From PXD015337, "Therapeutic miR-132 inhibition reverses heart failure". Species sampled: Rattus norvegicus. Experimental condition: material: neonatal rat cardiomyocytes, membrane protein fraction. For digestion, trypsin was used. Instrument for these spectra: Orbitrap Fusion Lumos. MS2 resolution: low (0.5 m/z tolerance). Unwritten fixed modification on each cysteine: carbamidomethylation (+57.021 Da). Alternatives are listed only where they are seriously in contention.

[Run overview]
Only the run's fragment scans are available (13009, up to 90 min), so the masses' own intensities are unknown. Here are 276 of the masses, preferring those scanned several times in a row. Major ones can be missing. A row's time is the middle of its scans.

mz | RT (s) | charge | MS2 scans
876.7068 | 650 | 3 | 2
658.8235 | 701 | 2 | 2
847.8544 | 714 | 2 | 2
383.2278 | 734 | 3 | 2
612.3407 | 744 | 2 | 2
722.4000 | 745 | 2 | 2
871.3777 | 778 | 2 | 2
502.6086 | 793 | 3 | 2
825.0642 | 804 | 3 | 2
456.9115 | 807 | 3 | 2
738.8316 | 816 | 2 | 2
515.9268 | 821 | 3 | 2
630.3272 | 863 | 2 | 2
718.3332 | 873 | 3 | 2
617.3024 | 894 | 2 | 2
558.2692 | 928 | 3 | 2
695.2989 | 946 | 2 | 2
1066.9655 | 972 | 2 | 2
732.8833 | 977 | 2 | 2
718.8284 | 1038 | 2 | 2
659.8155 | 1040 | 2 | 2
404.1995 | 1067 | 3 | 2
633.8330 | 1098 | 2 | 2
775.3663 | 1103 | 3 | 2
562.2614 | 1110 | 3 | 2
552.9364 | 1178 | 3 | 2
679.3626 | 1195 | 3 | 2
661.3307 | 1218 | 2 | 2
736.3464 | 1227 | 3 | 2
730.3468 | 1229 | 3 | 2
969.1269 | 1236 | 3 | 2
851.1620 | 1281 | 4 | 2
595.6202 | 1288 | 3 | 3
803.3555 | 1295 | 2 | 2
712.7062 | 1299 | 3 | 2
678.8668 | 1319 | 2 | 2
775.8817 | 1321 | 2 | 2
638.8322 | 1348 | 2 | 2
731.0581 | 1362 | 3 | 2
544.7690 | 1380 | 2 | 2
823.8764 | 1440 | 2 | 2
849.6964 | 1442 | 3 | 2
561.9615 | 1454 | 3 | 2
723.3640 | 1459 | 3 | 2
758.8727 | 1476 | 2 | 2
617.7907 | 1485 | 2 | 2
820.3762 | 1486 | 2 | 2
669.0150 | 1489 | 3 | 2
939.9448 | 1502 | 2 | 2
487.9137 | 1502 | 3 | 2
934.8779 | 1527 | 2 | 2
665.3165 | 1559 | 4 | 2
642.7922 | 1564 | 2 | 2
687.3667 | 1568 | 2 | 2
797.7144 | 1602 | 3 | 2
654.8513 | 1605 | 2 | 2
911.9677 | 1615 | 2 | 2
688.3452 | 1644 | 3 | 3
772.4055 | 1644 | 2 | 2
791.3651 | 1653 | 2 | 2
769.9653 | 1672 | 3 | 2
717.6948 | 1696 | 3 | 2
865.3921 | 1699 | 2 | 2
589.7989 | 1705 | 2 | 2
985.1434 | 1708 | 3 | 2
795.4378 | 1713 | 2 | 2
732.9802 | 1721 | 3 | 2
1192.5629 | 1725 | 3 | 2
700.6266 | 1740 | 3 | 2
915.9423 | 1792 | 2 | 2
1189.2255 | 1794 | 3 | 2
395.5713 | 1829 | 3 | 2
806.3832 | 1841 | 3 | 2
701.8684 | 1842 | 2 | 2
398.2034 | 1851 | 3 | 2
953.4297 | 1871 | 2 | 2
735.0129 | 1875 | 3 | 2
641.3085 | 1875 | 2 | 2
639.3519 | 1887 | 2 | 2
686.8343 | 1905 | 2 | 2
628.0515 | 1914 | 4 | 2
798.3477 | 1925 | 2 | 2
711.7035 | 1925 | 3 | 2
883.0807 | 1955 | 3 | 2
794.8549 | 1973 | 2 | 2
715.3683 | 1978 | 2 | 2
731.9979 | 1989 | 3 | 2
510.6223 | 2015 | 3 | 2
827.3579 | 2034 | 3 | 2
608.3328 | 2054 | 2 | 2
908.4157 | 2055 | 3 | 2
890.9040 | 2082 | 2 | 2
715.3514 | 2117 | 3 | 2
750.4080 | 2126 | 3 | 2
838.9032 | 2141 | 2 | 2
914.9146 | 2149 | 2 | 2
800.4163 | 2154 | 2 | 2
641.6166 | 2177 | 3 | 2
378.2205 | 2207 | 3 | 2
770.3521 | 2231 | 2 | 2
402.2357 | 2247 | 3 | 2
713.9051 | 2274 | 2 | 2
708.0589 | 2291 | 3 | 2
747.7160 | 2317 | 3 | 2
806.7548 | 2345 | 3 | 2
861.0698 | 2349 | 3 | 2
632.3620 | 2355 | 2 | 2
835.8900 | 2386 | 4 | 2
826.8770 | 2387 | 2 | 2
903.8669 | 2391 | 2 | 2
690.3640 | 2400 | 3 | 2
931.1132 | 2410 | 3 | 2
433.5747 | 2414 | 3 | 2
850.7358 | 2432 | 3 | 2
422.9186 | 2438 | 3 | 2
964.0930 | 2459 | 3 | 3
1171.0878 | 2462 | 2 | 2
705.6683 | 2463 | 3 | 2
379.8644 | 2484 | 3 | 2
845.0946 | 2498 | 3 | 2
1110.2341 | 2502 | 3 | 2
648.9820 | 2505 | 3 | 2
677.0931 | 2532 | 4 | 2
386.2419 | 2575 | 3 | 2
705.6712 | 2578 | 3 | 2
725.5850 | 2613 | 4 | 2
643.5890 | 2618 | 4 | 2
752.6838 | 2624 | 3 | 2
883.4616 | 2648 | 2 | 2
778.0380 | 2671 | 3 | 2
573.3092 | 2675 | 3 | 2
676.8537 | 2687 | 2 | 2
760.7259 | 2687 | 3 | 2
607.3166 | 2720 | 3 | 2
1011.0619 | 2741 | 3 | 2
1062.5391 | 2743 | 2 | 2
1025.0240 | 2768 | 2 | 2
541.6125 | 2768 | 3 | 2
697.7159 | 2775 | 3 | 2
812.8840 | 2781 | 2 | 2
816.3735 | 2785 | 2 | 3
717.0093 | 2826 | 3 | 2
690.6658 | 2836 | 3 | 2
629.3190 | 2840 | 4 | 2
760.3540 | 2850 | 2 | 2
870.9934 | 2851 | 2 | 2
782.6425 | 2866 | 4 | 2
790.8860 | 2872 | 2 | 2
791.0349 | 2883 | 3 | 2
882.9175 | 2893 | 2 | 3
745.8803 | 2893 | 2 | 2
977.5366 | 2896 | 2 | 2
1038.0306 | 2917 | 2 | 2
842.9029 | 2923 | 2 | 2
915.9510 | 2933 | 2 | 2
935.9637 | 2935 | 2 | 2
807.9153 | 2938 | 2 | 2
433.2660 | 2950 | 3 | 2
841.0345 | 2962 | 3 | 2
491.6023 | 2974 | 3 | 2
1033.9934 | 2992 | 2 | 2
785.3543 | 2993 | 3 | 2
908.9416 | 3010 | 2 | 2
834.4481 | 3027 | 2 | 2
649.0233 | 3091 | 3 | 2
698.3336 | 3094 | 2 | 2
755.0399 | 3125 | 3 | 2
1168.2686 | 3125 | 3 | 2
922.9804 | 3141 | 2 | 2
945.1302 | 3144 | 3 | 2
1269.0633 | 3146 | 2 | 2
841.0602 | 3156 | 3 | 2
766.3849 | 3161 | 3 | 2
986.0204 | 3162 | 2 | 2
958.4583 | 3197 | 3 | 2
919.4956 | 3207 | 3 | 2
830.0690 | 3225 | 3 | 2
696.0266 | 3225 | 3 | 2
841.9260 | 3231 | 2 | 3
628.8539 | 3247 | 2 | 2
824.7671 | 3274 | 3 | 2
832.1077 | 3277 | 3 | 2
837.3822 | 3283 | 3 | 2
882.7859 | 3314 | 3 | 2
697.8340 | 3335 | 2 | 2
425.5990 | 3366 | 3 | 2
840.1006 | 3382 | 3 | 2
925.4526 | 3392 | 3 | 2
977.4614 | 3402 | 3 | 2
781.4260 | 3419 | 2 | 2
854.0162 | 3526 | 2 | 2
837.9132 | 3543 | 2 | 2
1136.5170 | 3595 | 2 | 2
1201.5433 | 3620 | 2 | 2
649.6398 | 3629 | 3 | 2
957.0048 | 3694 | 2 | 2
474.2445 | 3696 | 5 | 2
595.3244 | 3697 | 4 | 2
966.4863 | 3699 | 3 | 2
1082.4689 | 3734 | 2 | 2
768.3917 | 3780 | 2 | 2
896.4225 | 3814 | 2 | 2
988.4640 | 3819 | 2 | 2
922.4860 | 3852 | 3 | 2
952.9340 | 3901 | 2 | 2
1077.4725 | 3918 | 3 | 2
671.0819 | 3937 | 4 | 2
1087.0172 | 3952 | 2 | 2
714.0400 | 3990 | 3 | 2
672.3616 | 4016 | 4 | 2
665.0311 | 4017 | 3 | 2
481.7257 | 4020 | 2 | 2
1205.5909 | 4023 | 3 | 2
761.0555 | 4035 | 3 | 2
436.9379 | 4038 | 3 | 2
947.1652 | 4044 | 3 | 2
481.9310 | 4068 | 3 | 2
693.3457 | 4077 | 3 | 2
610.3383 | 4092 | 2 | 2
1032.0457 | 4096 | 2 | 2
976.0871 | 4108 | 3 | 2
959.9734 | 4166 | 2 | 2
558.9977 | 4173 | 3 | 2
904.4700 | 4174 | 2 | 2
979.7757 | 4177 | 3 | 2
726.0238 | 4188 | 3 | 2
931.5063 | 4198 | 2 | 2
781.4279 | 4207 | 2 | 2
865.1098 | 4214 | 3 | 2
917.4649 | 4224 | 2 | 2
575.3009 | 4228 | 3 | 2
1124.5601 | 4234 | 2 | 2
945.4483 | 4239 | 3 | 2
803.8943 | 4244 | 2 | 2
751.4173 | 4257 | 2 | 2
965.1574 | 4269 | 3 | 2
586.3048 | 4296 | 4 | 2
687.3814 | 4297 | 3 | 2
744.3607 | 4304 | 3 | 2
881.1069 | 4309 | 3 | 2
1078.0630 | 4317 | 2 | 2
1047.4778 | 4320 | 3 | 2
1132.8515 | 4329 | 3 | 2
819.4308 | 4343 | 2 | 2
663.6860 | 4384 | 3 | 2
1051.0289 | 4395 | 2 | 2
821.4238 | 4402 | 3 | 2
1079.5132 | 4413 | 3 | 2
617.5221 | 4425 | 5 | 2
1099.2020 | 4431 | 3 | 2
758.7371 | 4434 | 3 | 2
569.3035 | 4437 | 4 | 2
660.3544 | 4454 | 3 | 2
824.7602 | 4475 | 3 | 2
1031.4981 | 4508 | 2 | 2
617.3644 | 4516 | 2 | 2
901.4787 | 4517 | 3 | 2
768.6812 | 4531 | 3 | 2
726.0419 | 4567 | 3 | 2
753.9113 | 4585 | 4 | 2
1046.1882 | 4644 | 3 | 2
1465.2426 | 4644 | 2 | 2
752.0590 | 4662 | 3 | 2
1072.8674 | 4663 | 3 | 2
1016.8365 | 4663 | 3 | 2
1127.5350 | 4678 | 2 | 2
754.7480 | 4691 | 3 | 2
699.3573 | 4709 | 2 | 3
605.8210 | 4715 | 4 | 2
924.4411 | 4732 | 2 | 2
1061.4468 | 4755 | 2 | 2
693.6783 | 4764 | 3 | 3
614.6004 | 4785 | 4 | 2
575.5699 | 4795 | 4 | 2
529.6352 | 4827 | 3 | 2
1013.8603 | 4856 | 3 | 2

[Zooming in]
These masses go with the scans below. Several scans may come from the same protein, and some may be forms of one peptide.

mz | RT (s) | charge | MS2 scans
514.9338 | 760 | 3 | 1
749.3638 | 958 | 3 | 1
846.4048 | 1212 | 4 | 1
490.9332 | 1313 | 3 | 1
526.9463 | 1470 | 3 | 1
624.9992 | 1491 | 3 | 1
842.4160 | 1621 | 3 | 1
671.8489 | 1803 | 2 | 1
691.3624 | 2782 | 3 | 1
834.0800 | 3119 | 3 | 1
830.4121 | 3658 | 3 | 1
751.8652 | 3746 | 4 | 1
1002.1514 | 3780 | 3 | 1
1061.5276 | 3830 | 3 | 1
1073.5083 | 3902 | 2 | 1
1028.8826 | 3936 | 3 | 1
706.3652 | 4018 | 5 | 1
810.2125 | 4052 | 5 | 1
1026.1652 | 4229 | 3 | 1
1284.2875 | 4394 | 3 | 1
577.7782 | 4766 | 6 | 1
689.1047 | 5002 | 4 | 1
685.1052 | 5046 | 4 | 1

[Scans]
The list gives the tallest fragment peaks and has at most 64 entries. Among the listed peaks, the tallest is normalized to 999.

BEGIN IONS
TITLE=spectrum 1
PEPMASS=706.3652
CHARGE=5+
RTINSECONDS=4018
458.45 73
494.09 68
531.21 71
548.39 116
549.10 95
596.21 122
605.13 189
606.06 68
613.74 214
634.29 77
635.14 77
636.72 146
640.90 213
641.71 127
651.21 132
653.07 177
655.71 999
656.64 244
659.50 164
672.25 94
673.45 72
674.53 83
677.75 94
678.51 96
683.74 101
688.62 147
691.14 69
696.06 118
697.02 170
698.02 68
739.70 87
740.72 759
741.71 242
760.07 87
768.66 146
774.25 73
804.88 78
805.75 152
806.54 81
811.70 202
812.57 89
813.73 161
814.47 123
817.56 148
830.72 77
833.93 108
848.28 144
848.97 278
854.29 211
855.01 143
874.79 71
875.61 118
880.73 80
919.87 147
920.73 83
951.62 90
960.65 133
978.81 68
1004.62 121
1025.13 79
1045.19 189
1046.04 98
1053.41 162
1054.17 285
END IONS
Fragment assignments: 655.71 is y11++; 740.72 is b20+++ or y13++; 1053.41 is b19++; 817.56 is b14++; 960.65 is b17++; 678.51 is b12++ or y6-NH3; 760.07 is b13++; 1025.13 is b18++; 874.79 is b15++
Candidates: {"FAHTNVESLVKEYDDNGEGITIFRPLHLANK": "90%"}
Protein: Protein disulfide-isomerase A3 (Pdia3, P11598)

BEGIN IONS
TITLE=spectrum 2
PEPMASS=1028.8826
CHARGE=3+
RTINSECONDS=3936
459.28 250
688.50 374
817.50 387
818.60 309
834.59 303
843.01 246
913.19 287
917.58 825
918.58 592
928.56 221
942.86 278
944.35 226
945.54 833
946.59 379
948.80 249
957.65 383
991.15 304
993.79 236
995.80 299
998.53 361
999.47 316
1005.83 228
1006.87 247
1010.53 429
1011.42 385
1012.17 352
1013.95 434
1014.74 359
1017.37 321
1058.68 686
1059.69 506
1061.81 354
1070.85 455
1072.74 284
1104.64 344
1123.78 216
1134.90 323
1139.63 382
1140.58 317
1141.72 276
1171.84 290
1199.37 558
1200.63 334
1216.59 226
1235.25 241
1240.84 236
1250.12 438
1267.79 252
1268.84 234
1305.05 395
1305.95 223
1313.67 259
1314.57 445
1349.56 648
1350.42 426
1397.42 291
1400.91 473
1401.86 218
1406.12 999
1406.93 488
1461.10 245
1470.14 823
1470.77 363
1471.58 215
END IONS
Fragment assignments: 1406.12 is b24++; 945.54 is y8; 1470.14 is b25++; 1058.68 is y9; 1349.56 is b23++; 1199.37 is b20++; 1059.69 is y9 M+1; 1400.91 is b12; 1070.85 is b18++; 1250.12 is b21++; 1013.95 is b17++; 817.50 is y7; 957.65 is b16++; 946.59 is y8 M+1; 688.50 is y6; 1200.63 is b10; 1134.90 is b19++; 1171.84 is y10; 1072.74 is y18++ or b9; 1313.67 is b22++; 459.28 is y4; 948.80 is b16-H2O++; 843.01 is y14++; 1240.84 is b21-H2O++; 928.56 is y8-NH3; 1401.86 is b12 M+1
Candidates: {"LLQLKSEEMQTVQQEQILQETQALQK": "99%"}
Protein: Plectin (Plec, P30427)

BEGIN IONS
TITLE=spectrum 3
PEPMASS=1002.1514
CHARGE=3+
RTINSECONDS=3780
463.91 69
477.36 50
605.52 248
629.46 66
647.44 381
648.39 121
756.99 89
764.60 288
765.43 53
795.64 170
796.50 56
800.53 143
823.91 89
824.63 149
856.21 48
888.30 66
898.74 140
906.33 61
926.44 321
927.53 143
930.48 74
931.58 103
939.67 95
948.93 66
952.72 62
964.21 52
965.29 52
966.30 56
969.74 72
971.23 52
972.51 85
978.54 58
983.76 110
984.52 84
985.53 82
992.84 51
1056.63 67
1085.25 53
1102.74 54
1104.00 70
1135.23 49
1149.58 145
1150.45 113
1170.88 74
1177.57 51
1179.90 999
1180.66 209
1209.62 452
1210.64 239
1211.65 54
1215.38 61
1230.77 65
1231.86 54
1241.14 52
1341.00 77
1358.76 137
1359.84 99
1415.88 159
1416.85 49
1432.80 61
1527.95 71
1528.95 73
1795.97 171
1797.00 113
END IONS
Fragment assignments: 1179.90 is y25++; 1209.62 is y13; 647.44 is b8; 926.44 is y10; 605.52 is y13++; 1210.64 is y13 M+1; 1795.97 is b20; 795.64 is y17++; 1415.88 is b16 or b32++; 927.53 is y10 M+1; 898.74 is b20++; 1358.76 is b15; 648.39 is b8 M+1; 1797.00 is b20 M+1; 1359.84 is b15 M+1; 756.99 is b17++; 823.91 is y18++; 1341.00 is y29++; 463.91 is y10++; 629.46 is b8-H2O; 1230.77 is b14; 952.72 is y20-H2O++; 1215.38 is y26++; 1231.86 is b14 M+1; 1102.74 is y23++
Candidates: {"GLPGPPGAPGPQGFQGPPGEPGEPGASGPMGPR": "90%"}
Protein: Collagen alpha-1(I) chain (Col1a1, P02454)

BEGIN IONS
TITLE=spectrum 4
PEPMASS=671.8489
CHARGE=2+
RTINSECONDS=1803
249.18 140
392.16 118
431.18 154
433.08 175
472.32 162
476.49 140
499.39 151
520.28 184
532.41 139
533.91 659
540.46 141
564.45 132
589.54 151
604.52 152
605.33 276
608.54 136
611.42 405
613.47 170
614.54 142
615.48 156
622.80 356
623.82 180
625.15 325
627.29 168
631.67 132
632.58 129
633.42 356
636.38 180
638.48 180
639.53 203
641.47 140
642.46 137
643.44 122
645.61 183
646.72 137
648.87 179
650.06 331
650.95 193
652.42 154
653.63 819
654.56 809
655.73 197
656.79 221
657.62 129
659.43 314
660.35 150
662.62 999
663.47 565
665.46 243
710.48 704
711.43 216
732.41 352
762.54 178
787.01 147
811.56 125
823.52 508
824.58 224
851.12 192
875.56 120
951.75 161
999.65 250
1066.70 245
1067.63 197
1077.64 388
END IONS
Fragment assignments: 662.62 is p-H2O++; 710.48 is y6; 533.91 is y9++; 823.52 is y7; 611.42 is y5; 633.42 is b5; 732.41 is b6; 1066.70 is y9; 824.58 is y7 M+1; 711.43 is y6 M+1; 520.28 is b4; 951.75 is y8; 615.48 is b5-H2O; 540.46 is y4; 249.18 is a2; 476.49 is y8++; 392.16 is b3
Candidates: {"FEDKIVAYTEK": "99%"}
Protein: Protein disulfide-isomerase A3 (Pdia3, P11598)

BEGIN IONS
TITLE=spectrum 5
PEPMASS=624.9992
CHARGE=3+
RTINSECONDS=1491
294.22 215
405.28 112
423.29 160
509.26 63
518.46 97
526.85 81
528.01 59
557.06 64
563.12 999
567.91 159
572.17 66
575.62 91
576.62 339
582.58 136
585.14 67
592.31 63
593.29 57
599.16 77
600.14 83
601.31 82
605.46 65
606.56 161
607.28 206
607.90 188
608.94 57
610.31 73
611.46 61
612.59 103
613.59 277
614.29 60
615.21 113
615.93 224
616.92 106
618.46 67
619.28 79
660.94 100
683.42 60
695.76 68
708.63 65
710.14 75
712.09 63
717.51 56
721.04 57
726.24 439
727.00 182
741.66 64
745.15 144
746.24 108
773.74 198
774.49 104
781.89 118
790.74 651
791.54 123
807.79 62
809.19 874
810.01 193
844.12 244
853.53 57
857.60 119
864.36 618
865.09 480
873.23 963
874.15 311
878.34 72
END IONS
Fragment assignments: 873.23 is y16++; 809.19 is y15++; 790.74 is b15++; 864.36 is b16++; 726.24 is b14++; 294.22 is y2; 773.74 is y14++; 423.29 is y3; 567.91 is y9++; 745.15 is y13++; 582.58 is y16+++; 405.28 is y3-H2O; 660.94 is y11++
Candidates: {"KQAGPASVPLRTEDEFK": "99%"}
Protein: Protein disulfide-isomerase A3 (Pdia3, P11598)

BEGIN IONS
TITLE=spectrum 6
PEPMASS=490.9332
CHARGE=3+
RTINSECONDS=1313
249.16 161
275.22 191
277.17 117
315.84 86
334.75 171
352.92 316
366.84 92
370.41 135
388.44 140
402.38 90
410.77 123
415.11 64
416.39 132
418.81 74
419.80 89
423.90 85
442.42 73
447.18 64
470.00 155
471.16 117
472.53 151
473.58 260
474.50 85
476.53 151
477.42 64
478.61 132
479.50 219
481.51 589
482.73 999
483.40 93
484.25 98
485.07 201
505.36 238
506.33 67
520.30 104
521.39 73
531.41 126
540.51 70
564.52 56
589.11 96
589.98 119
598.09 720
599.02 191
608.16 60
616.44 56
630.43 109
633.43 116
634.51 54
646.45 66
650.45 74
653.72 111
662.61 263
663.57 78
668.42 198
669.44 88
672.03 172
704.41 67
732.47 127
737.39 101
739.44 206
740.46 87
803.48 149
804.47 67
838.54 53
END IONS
Compared with scan 4, the neutral mass is about 128.09 Da heavier. Shared peaks include that scan's b4, b5 and b6. Moved by the same mass, divided by the ion's charge: that scan's y4 to 668.42 (y5 here), y5 to 739.44 (y6 here), y6 to 838.54 (y7 here), y8++ to 540.51 (y9++ here), y9++ to 598.09 (y10++ here).
Fragment assignments: 598.09 is y10++; 662.61 is y11++; 505.36 is y4; 739.44 is y6; 485.07 is p-H2O+++; 668.42 is y5; 275.22 is y2; 334.75 is y5++; 249.16 is a2; 476.53 is y8++; 803.48 is b7; 370.41 is y6++; 732.47 is b6; 277.17 is b2; 633.43 is b5; 520.30 is b4; 366.84 is b6++; 402.38 is b7++; 419.80 is y7++; 669.44 is y5 M+1; 740.46 is y6 M+1; 650.45 is y5-H2O; 540.51 is y9++; 804.47 is b7 M+1; 506.33 is y4 M+1; 616.44 is b5-NH3; 634.51 is b5 M+1; 838.54 is y7
Candidates: {"FEDKIVAYTEKK": "99%"}
Protein: Protein disulfide-isomerase A3 (Pdia3, P11598)

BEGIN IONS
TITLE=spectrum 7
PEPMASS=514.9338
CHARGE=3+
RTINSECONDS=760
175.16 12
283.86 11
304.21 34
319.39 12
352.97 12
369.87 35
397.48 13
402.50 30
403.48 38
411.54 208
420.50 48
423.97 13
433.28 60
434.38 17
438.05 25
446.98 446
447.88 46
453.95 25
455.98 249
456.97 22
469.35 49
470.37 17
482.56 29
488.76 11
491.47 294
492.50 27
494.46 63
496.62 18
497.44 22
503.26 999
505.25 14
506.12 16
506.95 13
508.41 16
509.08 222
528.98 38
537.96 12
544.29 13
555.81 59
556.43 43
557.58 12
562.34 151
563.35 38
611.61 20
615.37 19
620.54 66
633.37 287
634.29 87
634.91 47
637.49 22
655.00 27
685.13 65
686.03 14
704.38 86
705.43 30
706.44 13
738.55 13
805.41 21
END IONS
Fragment assignments: 446.98 is b10-H2O++; 491.47 is b11++; 633.37 is y5; 455.98 is b10++; 509.08 is p-H2O+++; 411.54 is b9-H2O++; 562.34 is y4; 634.29 is y5 M+1; 704.38 is y6; 433.28 is y3; 555.81 is b12++; 469.35 is b5; 420.50 is b9++; 403.48 is y7++; 563.35 is y4 M+1; 369.87 is b8++; 304.21 is y2; 705.43 is y6 M+1; 453.95 is y8++; 637.49 is b7; 805.41 is y7; 470.37 is b5 M+1; 434.38 is y3 M+1
Candidates: {"RAVAAPATTAAEEER": "99%"}
Protein: Large neutral amino acids transporter small subunit 1 (Slc7a5, Q63016)

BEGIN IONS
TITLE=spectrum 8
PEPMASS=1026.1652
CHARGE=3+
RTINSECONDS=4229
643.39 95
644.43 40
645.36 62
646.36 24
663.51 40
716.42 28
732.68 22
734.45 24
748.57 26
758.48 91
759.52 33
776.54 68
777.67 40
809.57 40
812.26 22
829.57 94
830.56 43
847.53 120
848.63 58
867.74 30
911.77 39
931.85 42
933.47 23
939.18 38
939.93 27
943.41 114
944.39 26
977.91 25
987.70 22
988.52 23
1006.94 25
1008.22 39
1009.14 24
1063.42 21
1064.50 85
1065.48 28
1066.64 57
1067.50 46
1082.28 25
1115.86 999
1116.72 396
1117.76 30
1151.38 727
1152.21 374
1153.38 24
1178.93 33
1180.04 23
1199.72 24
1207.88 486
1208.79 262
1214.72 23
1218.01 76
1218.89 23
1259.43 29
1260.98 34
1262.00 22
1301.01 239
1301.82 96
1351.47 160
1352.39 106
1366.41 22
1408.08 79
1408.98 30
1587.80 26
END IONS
Fragment assignments: 1115.86 is y19++; 1151.38 is y20++; 1207.88 is y21++; 1301.01 is y22++; 1351.47 is y23++; 847.53 is b7; 643.39 is y5; 829.57 is b7-H2O; 758.48 is y6; 776.54 is b6; 848.63 is b7 M+1; 830.56 is b7-H2O M+1; 777.67 is b6 M+1; 663.51 is b5; 644.43 is y5 M+1; 759.52 is y6 M+1; 748.57 is a6
Candidates: {"VYLTWLAPSEEDQATQETQKDPREEL": "90%"}
Protein: Beta 3-glucosyltransferase (B3glct, A0ABK0LW29)

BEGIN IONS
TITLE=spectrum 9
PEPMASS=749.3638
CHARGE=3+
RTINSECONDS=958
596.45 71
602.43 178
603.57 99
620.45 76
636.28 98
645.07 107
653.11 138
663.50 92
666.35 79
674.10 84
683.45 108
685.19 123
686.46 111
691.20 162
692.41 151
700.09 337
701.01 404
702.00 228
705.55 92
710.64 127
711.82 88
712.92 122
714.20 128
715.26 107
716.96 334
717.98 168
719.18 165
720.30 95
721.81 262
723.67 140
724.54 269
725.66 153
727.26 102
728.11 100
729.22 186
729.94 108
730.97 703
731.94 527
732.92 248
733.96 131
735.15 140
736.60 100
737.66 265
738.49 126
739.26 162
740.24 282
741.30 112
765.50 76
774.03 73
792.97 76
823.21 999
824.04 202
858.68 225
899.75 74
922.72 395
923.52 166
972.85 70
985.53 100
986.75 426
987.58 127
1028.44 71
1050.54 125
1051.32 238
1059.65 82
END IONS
Fragment assignments: no ion series assigned
Candidates: unknown

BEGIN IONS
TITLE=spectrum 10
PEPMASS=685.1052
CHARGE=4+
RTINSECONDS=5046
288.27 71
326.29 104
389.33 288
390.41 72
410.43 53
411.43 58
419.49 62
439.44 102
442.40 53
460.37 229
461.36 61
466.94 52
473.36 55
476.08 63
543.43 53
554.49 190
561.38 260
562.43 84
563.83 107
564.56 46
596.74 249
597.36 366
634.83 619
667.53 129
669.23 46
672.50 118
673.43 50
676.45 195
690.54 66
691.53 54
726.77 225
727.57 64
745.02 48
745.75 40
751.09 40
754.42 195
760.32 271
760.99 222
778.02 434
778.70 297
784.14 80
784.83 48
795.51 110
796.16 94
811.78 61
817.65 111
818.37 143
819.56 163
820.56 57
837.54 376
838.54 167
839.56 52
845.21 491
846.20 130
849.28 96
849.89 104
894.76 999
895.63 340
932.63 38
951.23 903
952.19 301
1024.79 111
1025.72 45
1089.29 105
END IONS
Fragment assignments: 894.76 is b16++; 951.23 is b17++; 845.21 is b15++; 837.54 is y7; 389.33 is y3; 760.32 is b20+++ or b13++; 561.38 is y5; 460.37 is y4; 726.77 is b19+++; 838.54 is y7 M+1; 819.56 is y7-H2O; 672.50 is y6-H2O; 1024.79 is b18++; 817.65 is b22+++; 795.51 is b14++; 563.83 is b15+++; 1089.29 is b19++; 562.43 is y5 M+1; 784.14 is b21+++; 390.41 is y3 M+1; 288.27 is y2; 690.54 is y6; 419.49 is y7++; 461.36 is y4 M+1; 543.43 is y5-H2O; 442.40 is y4-H2O; 932.63 is y8-H2O
Candidates: {"VKEDEDDKTVMDLAVVLFETATLR": "90%"}
Protein: Endoplasmin (Hsp90b1, Q66HD0)

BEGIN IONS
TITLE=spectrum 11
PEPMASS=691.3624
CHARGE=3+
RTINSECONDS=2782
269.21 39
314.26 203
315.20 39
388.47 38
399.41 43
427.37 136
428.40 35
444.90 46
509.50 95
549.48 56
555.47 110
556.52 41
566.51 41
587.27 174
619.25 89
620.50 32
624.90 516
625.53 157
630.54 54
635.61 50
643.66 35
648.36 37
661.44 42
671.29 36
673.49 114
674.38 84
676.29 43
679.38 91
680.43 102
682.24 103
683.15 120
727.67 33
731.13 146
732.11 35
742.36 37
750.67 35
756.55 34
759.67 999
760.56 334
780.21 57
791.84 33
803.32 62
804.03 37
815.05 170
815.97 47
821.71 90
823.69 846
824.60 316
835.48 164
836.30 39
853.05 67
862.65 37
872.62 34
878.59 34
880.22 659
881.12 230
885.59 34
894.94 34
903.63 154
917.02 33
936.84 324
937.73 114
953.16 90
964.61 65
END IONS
Fragment assignments: 759.67 is y14++; 823.69 is y15++; 880.22 is y16++; 624.90 is y17+++; 936.84 is y17++; 314.26 is b3; 587.27 is y16+++; 731.13 is y13++; 427.37 is b4; 555.47 is b5; 509.50 is y9++; 619.25 is y6; 630.54 is y11++; 556.52 is b5 M+1; 428.40 is b4 M+1; 727.67 is b13++
Candidates: {"SLLLQGSNEIELRGEGNSR": "99%"}
Protein: Collagen alpha-1(I) chain (Col1a1, P02454)

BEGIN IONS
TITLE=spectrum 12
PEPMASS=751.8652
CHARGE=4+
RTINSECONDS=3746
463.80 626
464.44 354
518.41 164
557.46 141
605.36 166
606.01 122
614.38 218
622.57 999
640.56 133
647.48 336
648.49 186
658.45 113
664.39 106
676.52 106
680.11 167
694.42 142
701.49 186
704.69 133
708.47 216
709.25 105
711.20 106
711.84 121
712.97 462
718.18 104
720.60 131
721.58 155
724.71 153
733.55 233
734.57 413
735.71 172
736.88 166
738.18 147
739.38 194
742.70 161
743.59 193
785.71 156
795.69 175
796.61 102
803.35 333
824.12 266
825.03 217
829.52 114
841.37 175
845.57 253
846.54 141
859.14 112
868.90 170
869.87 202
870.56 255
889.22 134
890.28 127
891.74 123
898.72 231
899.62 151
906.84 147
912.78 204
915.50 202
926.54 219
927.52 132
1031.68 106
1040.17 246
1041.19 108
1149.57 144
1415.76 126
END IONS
The same neutral mass as scan 3, in a different charge state. Shared peaks include scan 3's b8, y10, y10++, y13++, y17++ and y18++.
Fragment assignments: 463.80 is y10++; 647.48 is b8; 824.12 is y18++; 870.56 is a11; 1040.17 is b23++; 898.72 is b20++ or b11; 926.54 is y10; 614.38 is y6; 708.47 is b16++; 648.49 is b8 M+1; 701.49 is y7; 795.69 is y17++; 605.36 is y13++; 557.46 is y5; 927.52 is y10 M+1; 1415.76 is b16 or b32++; 829.52 is y9
Candidates: {"GLPGPPGAPGPQGFQGPPGEPGEPGASGPMGPR": "90%"}
Protein: Collagen alpha-1(I) chain (Col1a1, P02454)

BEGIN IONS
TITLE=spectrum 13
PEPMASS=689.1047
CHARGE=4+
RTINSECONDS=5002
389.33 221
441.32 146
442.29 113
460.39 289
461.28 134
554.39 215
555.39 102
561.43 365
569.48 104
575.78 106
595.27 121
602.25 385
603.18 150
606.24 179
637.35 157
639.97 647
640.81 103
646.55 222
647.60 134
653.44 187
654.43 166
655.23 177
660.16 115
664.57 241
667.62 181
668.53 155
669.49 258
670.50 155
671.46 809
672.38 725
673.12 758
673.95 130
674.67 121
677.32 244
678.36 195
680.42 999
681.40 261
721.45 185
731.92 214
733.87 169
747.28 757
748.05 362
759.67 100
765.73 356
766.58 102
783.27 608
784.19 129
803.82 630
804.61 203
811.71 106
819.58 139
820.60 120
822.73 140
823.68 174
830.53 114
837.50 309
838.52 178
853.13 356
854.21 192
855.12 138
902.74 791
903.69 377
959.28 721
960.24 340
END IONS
Against scan 10, the neutral mass is about 16.00 Da heavier. Recurring here: scan 10's y3, y4, y5 and y7. Moved by the same mass, divided by the ion's charge: scan 10's b14++ to 803.82, b15++ to 853.13, b16++ to 902.74, b17++ to 959.28.
Fragment assignments: 680.42 is y18+++; 902.74 is b16++; 959.28 is b17++; 639.97 is b17+++; 803.82 is b14++; 602.25 is b16+++; 561.43 is y5; 765.73 is b20+++; 853.13 is b15++; 837.50 is y7; 460.39 is y4; 389.33 is y3; 838.52 is y7 M+1
Candidates: {"VKEDEDDKTVM[Oxidation]DLAVVLFETATLR": "90%"}
Protein: Endoplasmin (Hsp90b1, Q66HD0)

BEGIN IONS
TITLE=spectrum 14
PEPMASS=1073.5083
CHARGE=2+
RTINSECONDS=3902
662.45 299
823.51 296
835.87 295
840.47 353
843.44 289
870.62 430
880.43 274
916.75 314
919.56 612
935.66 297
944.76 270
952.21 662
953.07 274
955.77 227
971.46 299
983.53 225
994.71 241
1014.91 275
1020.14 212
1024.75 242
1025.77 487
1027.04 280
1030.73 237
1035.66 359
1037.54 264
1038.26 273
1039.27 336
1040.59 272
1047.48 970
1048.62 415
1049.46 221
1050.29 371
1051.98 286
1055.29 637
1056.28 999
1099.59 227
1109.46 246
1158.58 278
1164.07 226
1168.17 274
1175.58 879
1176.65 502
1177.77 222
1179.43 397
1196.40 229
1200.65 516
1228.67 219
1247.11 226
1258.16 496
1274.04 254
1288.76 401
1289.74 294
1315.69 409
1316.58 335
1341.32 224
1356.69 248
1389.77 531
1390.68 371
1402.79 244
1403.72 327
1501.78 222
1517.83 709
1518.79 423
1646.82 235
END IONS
Fragment assignments: 1047.48 is y8; 1175.58 is y9; 1517.83 is y12; 919.56 is y7; 1389.77 is y11; 1176.65 is y9 M+1; 1518.79 is y12 M+1; 1048.62 is y8 M+1; 1288.76 is y10; 1390.68 is y11 M+1; 840.47 is b7-H2O; 662.45 is y5; 971.46 is b8; 935.66 is y15-H2O++; 823.51 is y13++; 1289.74 is y10 M+1; 1158.58 is y9-NH3; 944.76 is y15++; 1356.69 is b11; 1099.59 is b9
Candidates: {"EEELQQTLQQEQNMLER": "99%"}
Protein: Plectin (Plec, P30427)

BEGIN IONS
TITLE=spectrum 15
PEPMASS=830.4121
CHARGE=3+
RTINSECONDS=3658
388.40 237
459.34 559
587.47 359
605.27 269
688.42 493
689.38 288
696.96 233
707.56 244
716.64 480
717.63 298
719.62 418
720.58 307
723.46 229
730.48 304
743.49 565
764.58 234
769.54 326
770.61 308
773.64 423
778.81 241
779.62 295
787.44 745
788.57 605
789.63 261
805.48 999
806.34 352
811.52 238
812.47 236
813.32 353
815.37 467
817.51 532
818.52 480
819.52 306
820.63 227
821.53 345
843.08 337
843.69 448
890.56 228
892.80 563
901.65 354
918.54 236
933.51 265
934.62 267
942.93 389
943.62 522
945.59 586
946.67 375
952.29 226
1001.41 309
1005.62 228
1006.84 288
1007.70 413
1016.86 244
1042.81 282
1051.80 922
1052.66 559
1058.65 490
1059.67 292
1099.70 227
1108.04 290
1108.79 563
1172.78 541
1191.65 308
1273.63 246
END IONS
Against scan 2, the neutral mass is about 595.41 Da lighter. The peaks in common include scan 2's y4, y6, y7, y8, y9 and y14++. Shifted by that mass, divided by the ion's charge: scan 2's b10 to 605.27 (b5 here), b12 to 805.48 (b7 here), b17++ to 716.64 (b12++ here), b20++ to 901.65 (b15++ here), b21++ to 952.29 (b16++ here).
Fragment assignments: 805.48 is b7; 1051.80 is b18++; 787.44 is b7-H2O; 945.59 is y8; 892.80 is y15++; 459.34 is y4; 817.51 is y7; 688.42 is y6; 1058.65 is y9; 716.64 is b12++; 942.93 is y16++ or b16-H2O++; 946.67 is y8 M+1; 587.47 is y5; 901.65 is b15++; 806.34 is b7 M+1; 843.08 is y14++; 1059.67 is y9 M+1; 1108.04 is b19++; 689.38 is y6 M+1; 1042.81 is b18-H2O++; 605.27 is b5; 933.51 is b8; 707.56 is b12-H2O++; 778.81 is y13++; 388.40 is y3; 952.29 is b16++
Candidates: {"SEEMQTVQQEQILQETQALQK": "99%"}
Protein: Plectin (Plec, P30427)

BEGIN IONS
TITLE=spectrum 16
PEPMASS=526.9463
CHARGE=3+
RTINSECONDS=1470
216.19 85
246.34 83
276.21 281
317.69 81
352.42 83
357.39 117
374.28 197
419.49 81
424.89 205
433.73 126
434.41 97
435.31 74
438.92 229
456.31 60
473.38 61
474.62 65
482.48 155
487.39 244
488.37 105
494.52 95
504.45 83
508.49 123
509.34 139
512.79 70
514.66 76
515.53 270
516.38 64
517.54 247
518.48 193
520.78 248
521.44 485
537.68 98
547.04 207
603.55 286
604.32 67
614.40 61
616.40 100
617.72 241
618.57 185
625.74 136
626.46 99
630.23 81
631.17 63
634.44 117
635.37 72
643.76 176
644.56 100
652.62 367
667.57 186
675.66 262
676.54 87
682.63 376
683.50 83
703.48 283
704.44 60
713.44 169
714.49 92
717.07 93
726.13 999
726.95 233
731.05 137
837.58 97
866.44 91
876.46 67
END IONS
Fragment assignments: 603.55 is b10++; 703.48 is y6; 487.39 is y4; 438.92 is b7++; 547.04 is b9++; 374.28 is y3; 482.48 is b8++; 488.37 is y4 M+1; 616.40 is y5; 717.07 is b12++; 216.19 is a2; 352.42 is y6++; 876.46 is b7; 473.38 is b8-H2O++; 704.44 is y6 M+1
Candidates: {"DKEVAFWSELRAK": "95%"}
Protein: Carboxylesterase 1D (Ces1d, P16303)

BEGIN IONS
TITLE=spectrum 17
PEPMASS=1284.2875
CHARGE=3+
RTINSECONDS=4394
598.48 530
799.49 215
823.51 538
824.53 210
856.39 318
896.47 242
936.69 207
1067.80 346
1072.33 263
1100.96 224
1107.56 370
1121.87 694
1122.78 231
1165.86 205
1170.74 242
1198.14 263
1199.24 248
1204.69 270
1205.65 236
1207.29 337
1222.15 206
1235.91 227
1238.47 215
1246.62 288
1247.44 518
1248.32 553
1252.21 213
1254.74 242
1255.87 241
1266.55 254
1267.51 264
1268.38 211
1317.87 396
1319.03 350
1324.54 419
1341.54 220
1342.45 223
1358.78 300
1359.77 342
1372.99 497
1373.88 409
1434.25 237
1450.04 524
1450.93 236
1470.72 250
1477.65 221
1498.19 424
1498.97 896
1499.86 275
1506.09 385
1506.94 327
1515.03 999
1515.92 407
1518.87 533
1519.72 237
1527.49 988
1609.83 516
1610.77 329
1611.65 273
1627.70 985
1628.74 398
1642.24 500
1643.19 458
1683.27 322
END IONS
Fragment assignments: 1515.03 is b33++; 1627.70 is b35++; 1121.87 is y21++; 823.51 is y7; 598.48 is y5; 1450.04 is y29++; 1247.44 is y24++; 1609.83 is b19; 1372.99 is y27++; 1498.19 is y30++; 1324.54 is y26++; 1317.87 is y11; 1107.56 is b13; 1319.03 is y11 M+1; 1610.77 is b19 M+1; 1683.27 is y35++; 856.39 is b10; 1358.78 is b16; 1204.69 is b14; 1170.74 is y10; 1205.65 is b14 M+1; 799.49 is b9; 824.53 is y7 M+1; 936.69 is y8
Candidates: {"GRTGDSGPAGPPGPPGPPGPPGPPSGGYDFSFLPQPPQEK": "90%"}
Protein: Collagen alpha-1(I) chain (Col1a1, P02454)

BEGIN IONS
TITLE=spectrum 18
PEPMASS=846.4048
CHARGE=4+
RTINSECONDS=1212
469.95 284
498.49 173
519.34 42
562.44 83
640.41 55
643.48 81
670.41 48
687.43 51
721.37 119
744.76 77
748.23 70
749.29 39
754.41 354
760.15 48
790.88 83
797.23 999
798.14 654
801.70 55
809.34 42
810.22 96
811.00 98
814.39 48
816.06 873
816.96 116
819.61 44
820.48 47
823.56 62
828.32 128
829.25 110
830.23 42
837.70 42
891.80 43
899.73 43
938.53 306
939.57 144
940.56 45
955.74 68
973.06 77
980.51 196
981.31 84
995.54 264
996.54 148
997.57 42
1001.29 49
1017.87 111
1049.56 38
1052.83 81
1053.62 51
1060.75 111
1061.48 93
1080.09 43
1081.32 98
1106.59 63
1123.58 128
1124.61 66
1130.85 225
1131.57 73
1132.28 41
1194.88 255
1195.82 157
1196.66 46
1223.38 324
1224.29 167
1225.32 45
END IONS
Fragment assignments: 816.06 is y27+++ or b28+++; 754.41 is y25+++ or b26+++; 1223.38 is y27++ or b28++; 938.53 is y10; 469.95 is y10++ or b11++; 995.54 is y11; 1194.88 is b27++; 1130.85 is y25++ or b26++; 980.51 is y33+++; 498.49 is y11++; 996.54 is y11 M+1; 939.57 is y10 M+1; 1123.58 is y12 or b13; 721.37 is b25+++; 1060.75 is b36+++; 1081.32 is b25++; 562.44 is b13++ or y12++; 1052.83 is b24++; 687.43 is y7; 519.34 is y5; 1049.56 is b12-NH3
Candidates: {"GNSGEPGAPGNKGDTGAKGEPGPAGVQGPPGPAGEEGK": "90%"}
Protein: Collagen alpha-1(I) chain (Col1a1, P02454)

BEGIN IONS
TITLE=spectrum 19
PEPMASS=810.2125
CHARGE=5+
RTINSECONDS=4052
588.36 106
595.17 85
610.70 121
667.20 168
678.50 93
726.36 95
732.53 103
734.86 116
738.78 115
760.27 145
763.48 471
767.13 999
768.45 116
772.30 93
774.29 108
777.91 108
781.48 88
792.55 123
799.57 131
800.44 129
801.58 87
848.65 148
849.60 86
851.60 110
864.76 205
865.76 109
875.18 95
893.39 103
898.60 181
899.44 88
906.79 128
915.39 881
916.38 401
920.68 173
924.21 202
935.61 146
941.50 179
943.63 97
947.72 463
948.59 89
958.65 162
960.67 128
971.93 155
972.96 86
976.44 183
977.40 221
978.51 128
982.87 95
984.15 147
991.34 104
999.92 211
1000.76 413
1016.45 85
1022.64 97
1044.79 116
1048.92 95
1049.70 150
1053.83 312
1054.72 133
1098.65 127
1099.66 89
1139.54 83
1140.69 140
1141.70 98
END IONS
Against scan 1, the neutral mass is about 519.24 Da heavier. Recurring here: that scan's b17++ and b19++. Moved by the same mass, divided by the ion's charge: that scan's y11++ to 915.39 (y15++ here).
Fragment assignments: 767.13 is y20+++; 915.39 is y15++; 1053.83 is b19++; 960.67 is b17++; 1098.65 is b10; 851.60 is y7; 678.50 is b12++; 1099.66 is b10 M+1
Candidates: {"FAHTNVESLVKEYDDNGEGITIFRPLHLANKFEDK": "90%"}
Protein: Protein disulfide-isomerase A3 (Pdia3, P11598)

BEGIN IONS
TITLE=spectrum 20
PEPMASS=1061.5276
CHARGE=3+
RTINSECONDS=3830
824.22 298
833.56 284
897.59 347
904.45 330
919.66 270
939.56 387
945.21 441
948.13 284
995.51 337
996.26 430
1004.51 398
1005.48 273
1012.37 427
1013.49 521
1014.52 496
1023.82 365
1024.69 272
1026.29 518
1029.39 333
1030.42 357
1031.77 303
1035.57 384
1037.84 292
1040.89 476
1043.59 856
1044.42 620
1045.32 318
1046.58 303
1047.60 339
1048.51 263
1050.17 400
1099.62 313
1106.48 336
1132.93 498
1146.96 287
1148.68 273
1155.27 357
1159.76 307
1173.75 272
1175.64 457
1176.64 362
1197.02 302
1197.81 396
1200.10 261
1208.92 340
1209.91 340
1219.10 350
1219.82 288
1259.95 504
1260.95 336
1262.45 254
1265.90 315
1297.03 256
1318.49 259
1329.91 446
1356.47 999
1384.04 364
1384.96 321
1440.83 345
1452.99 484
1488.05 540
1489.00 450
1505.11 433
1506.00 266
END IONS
Fragment assignments: 1488.05 is y24++; 1132.93 is b19++; 1175.64 is y9; 1505.11 is b25++; 1004.51 is b17++; 1384.04 is b23++; 1176.64 is y9 M+1; 897.59 is b15++; 1047.60 is y8; 1197.02 is b20++; 1037.84 is y25+++ or b9; 833.56 is b14++; 948.13 is b16++; 1148.68 is b10-H2O; 919.66 is y22+++ or y7; 1048.51 is y8 M+1; 1318.49 is b22++
Candidates: {"AHAFVVQQREEELQQTLQQEQNMLER": "99%"}
Protein: Plectin (Plec, P30427)

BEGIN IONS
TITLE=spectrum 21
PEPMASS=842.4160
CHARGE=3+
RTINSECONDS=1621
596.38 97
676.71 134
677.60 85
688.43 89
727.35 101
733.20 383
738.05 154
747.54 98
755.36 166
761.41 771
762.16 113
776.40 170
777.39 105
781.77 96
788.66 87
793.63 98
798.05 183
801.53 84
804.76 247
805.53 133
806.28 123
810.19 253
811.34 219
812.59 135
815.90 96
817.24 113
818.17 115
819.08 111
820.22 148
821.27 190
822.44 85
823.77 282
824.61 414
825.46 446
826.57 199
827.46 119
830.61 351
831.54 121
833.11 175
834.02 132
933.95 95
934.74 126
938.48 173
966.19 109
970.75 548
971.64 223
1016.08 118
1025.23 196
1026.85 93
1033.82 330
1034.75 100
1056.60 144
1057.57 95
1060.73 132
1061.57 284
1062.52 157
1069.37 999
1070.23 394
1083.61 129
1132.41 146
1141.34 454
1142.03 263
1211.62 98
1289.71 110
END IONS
Fragment assignments: 1069.37 is y19++; 733.20 is b13++; 1033.82 is y18++; 1061.57 is y9; 776.40 is b14++; 1062.52 is y9 M+1; 738.05 is y13++; 1289.71 is y11; 596.38 is y5; 933.95 is y16++; 788.66 is y14++
Candidates: {"IM[Oxidation]KAQAYQTGKDISTNYYASQK": "99%"}
Protein: Endoplasmin (Hsp90b1, Q66HD0)

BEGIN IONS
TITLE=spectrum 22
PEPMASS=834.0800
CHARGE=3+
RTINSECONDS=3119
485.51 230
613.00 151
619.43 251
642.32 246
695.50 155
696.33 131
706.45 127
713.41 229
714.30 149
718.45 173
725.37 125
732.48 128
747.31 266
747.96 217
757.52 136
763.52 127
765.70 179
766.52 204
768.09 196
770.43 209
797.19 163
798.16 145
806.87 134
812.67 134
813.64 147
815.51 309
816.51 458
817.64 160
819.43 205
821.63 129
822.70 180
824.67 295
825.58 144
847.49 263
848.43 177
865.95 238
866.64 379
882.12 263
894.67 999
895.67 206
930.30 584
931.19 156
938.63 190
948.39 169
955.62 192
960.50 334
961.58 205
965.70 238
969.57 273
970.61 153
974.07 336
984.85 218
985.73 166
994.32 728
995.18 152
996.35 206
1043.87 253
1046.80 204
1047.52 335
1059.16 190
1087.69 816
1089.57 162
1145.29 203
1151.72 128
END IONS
Fragment assignments: 894.67 is y21++; 994.32 is y24++; 930.30 is y22++; 969.57 is y11; 1043.87 is y25++; 642.32 is b8; 865.95 is y20++; 965.70 is y23++ or b23++; 713.41 is b9; 770.43 is b10; 766.52 is b19++; 718.45 is y8; 970.61 is y11 M+1; 757.52 is y9-H2O or b19-H2O++
Candidates: {"GNDGAVGAAGPPGPTGPTGPPGFPGAAGAK": "90%"}
Protein: Collagen alpha-1(I) chain (Col1a1, P02454)

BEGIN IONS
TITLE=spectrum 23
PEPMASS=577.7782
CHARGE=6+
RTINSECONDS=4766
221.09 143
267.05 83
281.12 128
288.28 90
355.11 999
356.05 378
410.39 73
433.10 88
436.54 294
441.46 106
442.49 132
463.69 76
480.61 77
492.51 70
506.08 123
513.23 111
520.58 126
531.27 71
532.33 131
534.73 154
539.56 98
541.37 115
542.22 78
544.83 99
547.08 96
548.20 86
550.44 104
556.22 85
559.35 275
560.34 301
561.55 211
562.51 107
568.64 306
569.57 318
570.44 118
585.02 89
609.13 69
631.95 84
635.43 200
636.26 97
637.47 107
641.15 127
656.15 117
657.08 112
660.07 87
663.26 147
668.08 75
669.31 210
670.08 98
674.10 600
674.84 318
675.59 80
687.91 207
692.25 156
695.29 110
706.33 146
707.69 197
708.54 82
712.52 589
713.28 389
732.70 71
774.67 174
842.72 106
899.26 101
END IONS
Fragment assignments: 355.11 is y7++; 674.84 is b6; 534.73 is y5
Candidates: {"SSICILCANFWEEHKKQHLDASVSSSGSQR": "60%"}
Protein: RCG51470 (rCG_51470, A6IYH2), if the peptide is right

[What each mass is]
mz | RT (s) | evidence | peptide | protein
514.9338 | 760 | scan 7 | RAVAAPATTAAEEER | Slc7a5
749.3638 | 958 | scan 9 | unknown | -
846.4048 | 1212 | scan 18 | GNSGEPGAPGNKGDTGAKGEPGPAGVQGPPGPAGEEGK | Col1a1
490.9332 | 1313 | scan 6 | FEDKIVAYTEKK | Pdia3
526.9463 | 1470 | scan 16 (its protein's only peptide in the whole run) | DKEVAFWSELRAK | Ces1d (rests on one peptide)
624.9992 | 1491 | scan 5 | KQAGPASVPLRTEDEFK | Pdia3
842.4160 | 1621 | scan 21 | IM[Oxidation]KAQAYQTGKDISTNYYASQK | Hsp90b1
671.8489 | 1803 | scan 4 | FEDKIVAYTEK | Pdia3
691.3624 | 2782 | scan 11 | SLLLQGSNEIELRGEGNSR | Col1a1
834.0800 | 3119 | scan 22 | GNDGAVGAAGPPGPTGPTGPPGFPGAAGAK | Col1a1
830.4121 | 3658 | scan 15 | SEEMQTVQQEQILQETQALQK | Plec
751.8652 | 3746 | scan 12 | GLPGPPGAPGPQGFQGPPGEPGEPGASGPMGPR | Col1a1
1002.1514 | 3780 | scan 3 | GLPGPPGAPGPQGFQGPPGEPGEPGASGPMGPR | Col1a1
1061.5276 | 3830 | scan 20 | AHAFVVQQREEELQQTLQQEQNMLER | Plec
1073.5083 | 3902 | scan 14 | EEELQQTLQQEQNMLER | Plec
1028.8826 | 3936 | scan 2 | LLQLKSEEMQTVQQEQILQETQALQK | Plec
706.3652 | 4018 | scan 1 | FAHTNVESLVKEYDDNGEGITIFRPLHLANK | Pdia3
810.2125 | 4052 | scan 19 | FAHTNVESLVKEYDDNGEGITIFRPLHLANKFEDK | Pdia3
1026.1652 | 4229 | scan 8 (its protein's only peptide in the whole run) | VYLTWLAPSEEDQATQETQKDPREEL | B3glct (rests on one peptide)
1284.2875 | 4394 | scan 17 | GRTGDSGPAGPPGPPGPPGPPGPPSGGYDFSFLPQPPQEK | Col1a1
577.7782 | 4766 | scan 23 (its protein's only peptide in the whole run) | SSICILCANFWEEHKKQHLDASVSSSGSQR (uncertain) | RCG51470 (A6IYH2), if the peptide is right (rests on one peptide)
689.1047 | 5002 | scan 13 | VKEDEDDKTVM[Oxidation]DLAVVLFETATLR | Hsp90b1
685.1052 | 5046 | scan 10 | VKEDEDDKTVMDLAVVLFETATLR | Hsp90b1

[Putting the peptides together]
- Scans 1, 4, 5, 6 and 19: 5 peptides of Protein disulfide-isomerase A3 (Pdia3, P11598). These scans cover residues 130-146 and 184-226 of its 505 residues.
- Scans 2, 14, 15 and 20: 4 peptides of Plectin (Plec, P30427). These scans cover residues 2193-2218 and 2608-2633 of its 4687 residues.
- Scans 3, 11, 12, 17, 18 and 22: 5 peptides of Collagen alpha-1(I) chain (Col1a1, P02454). These scans cover residues 177-209, 312-341, 420-457, 1158-1197 and 1376-1394 of its 1453 residues.
- Scans 10, 13 and 21: 2 peptides of Endoplasmin (Hsp90b1, Q66HD0). These scans cover residues 661-682 and 701-724 of its 804 residues.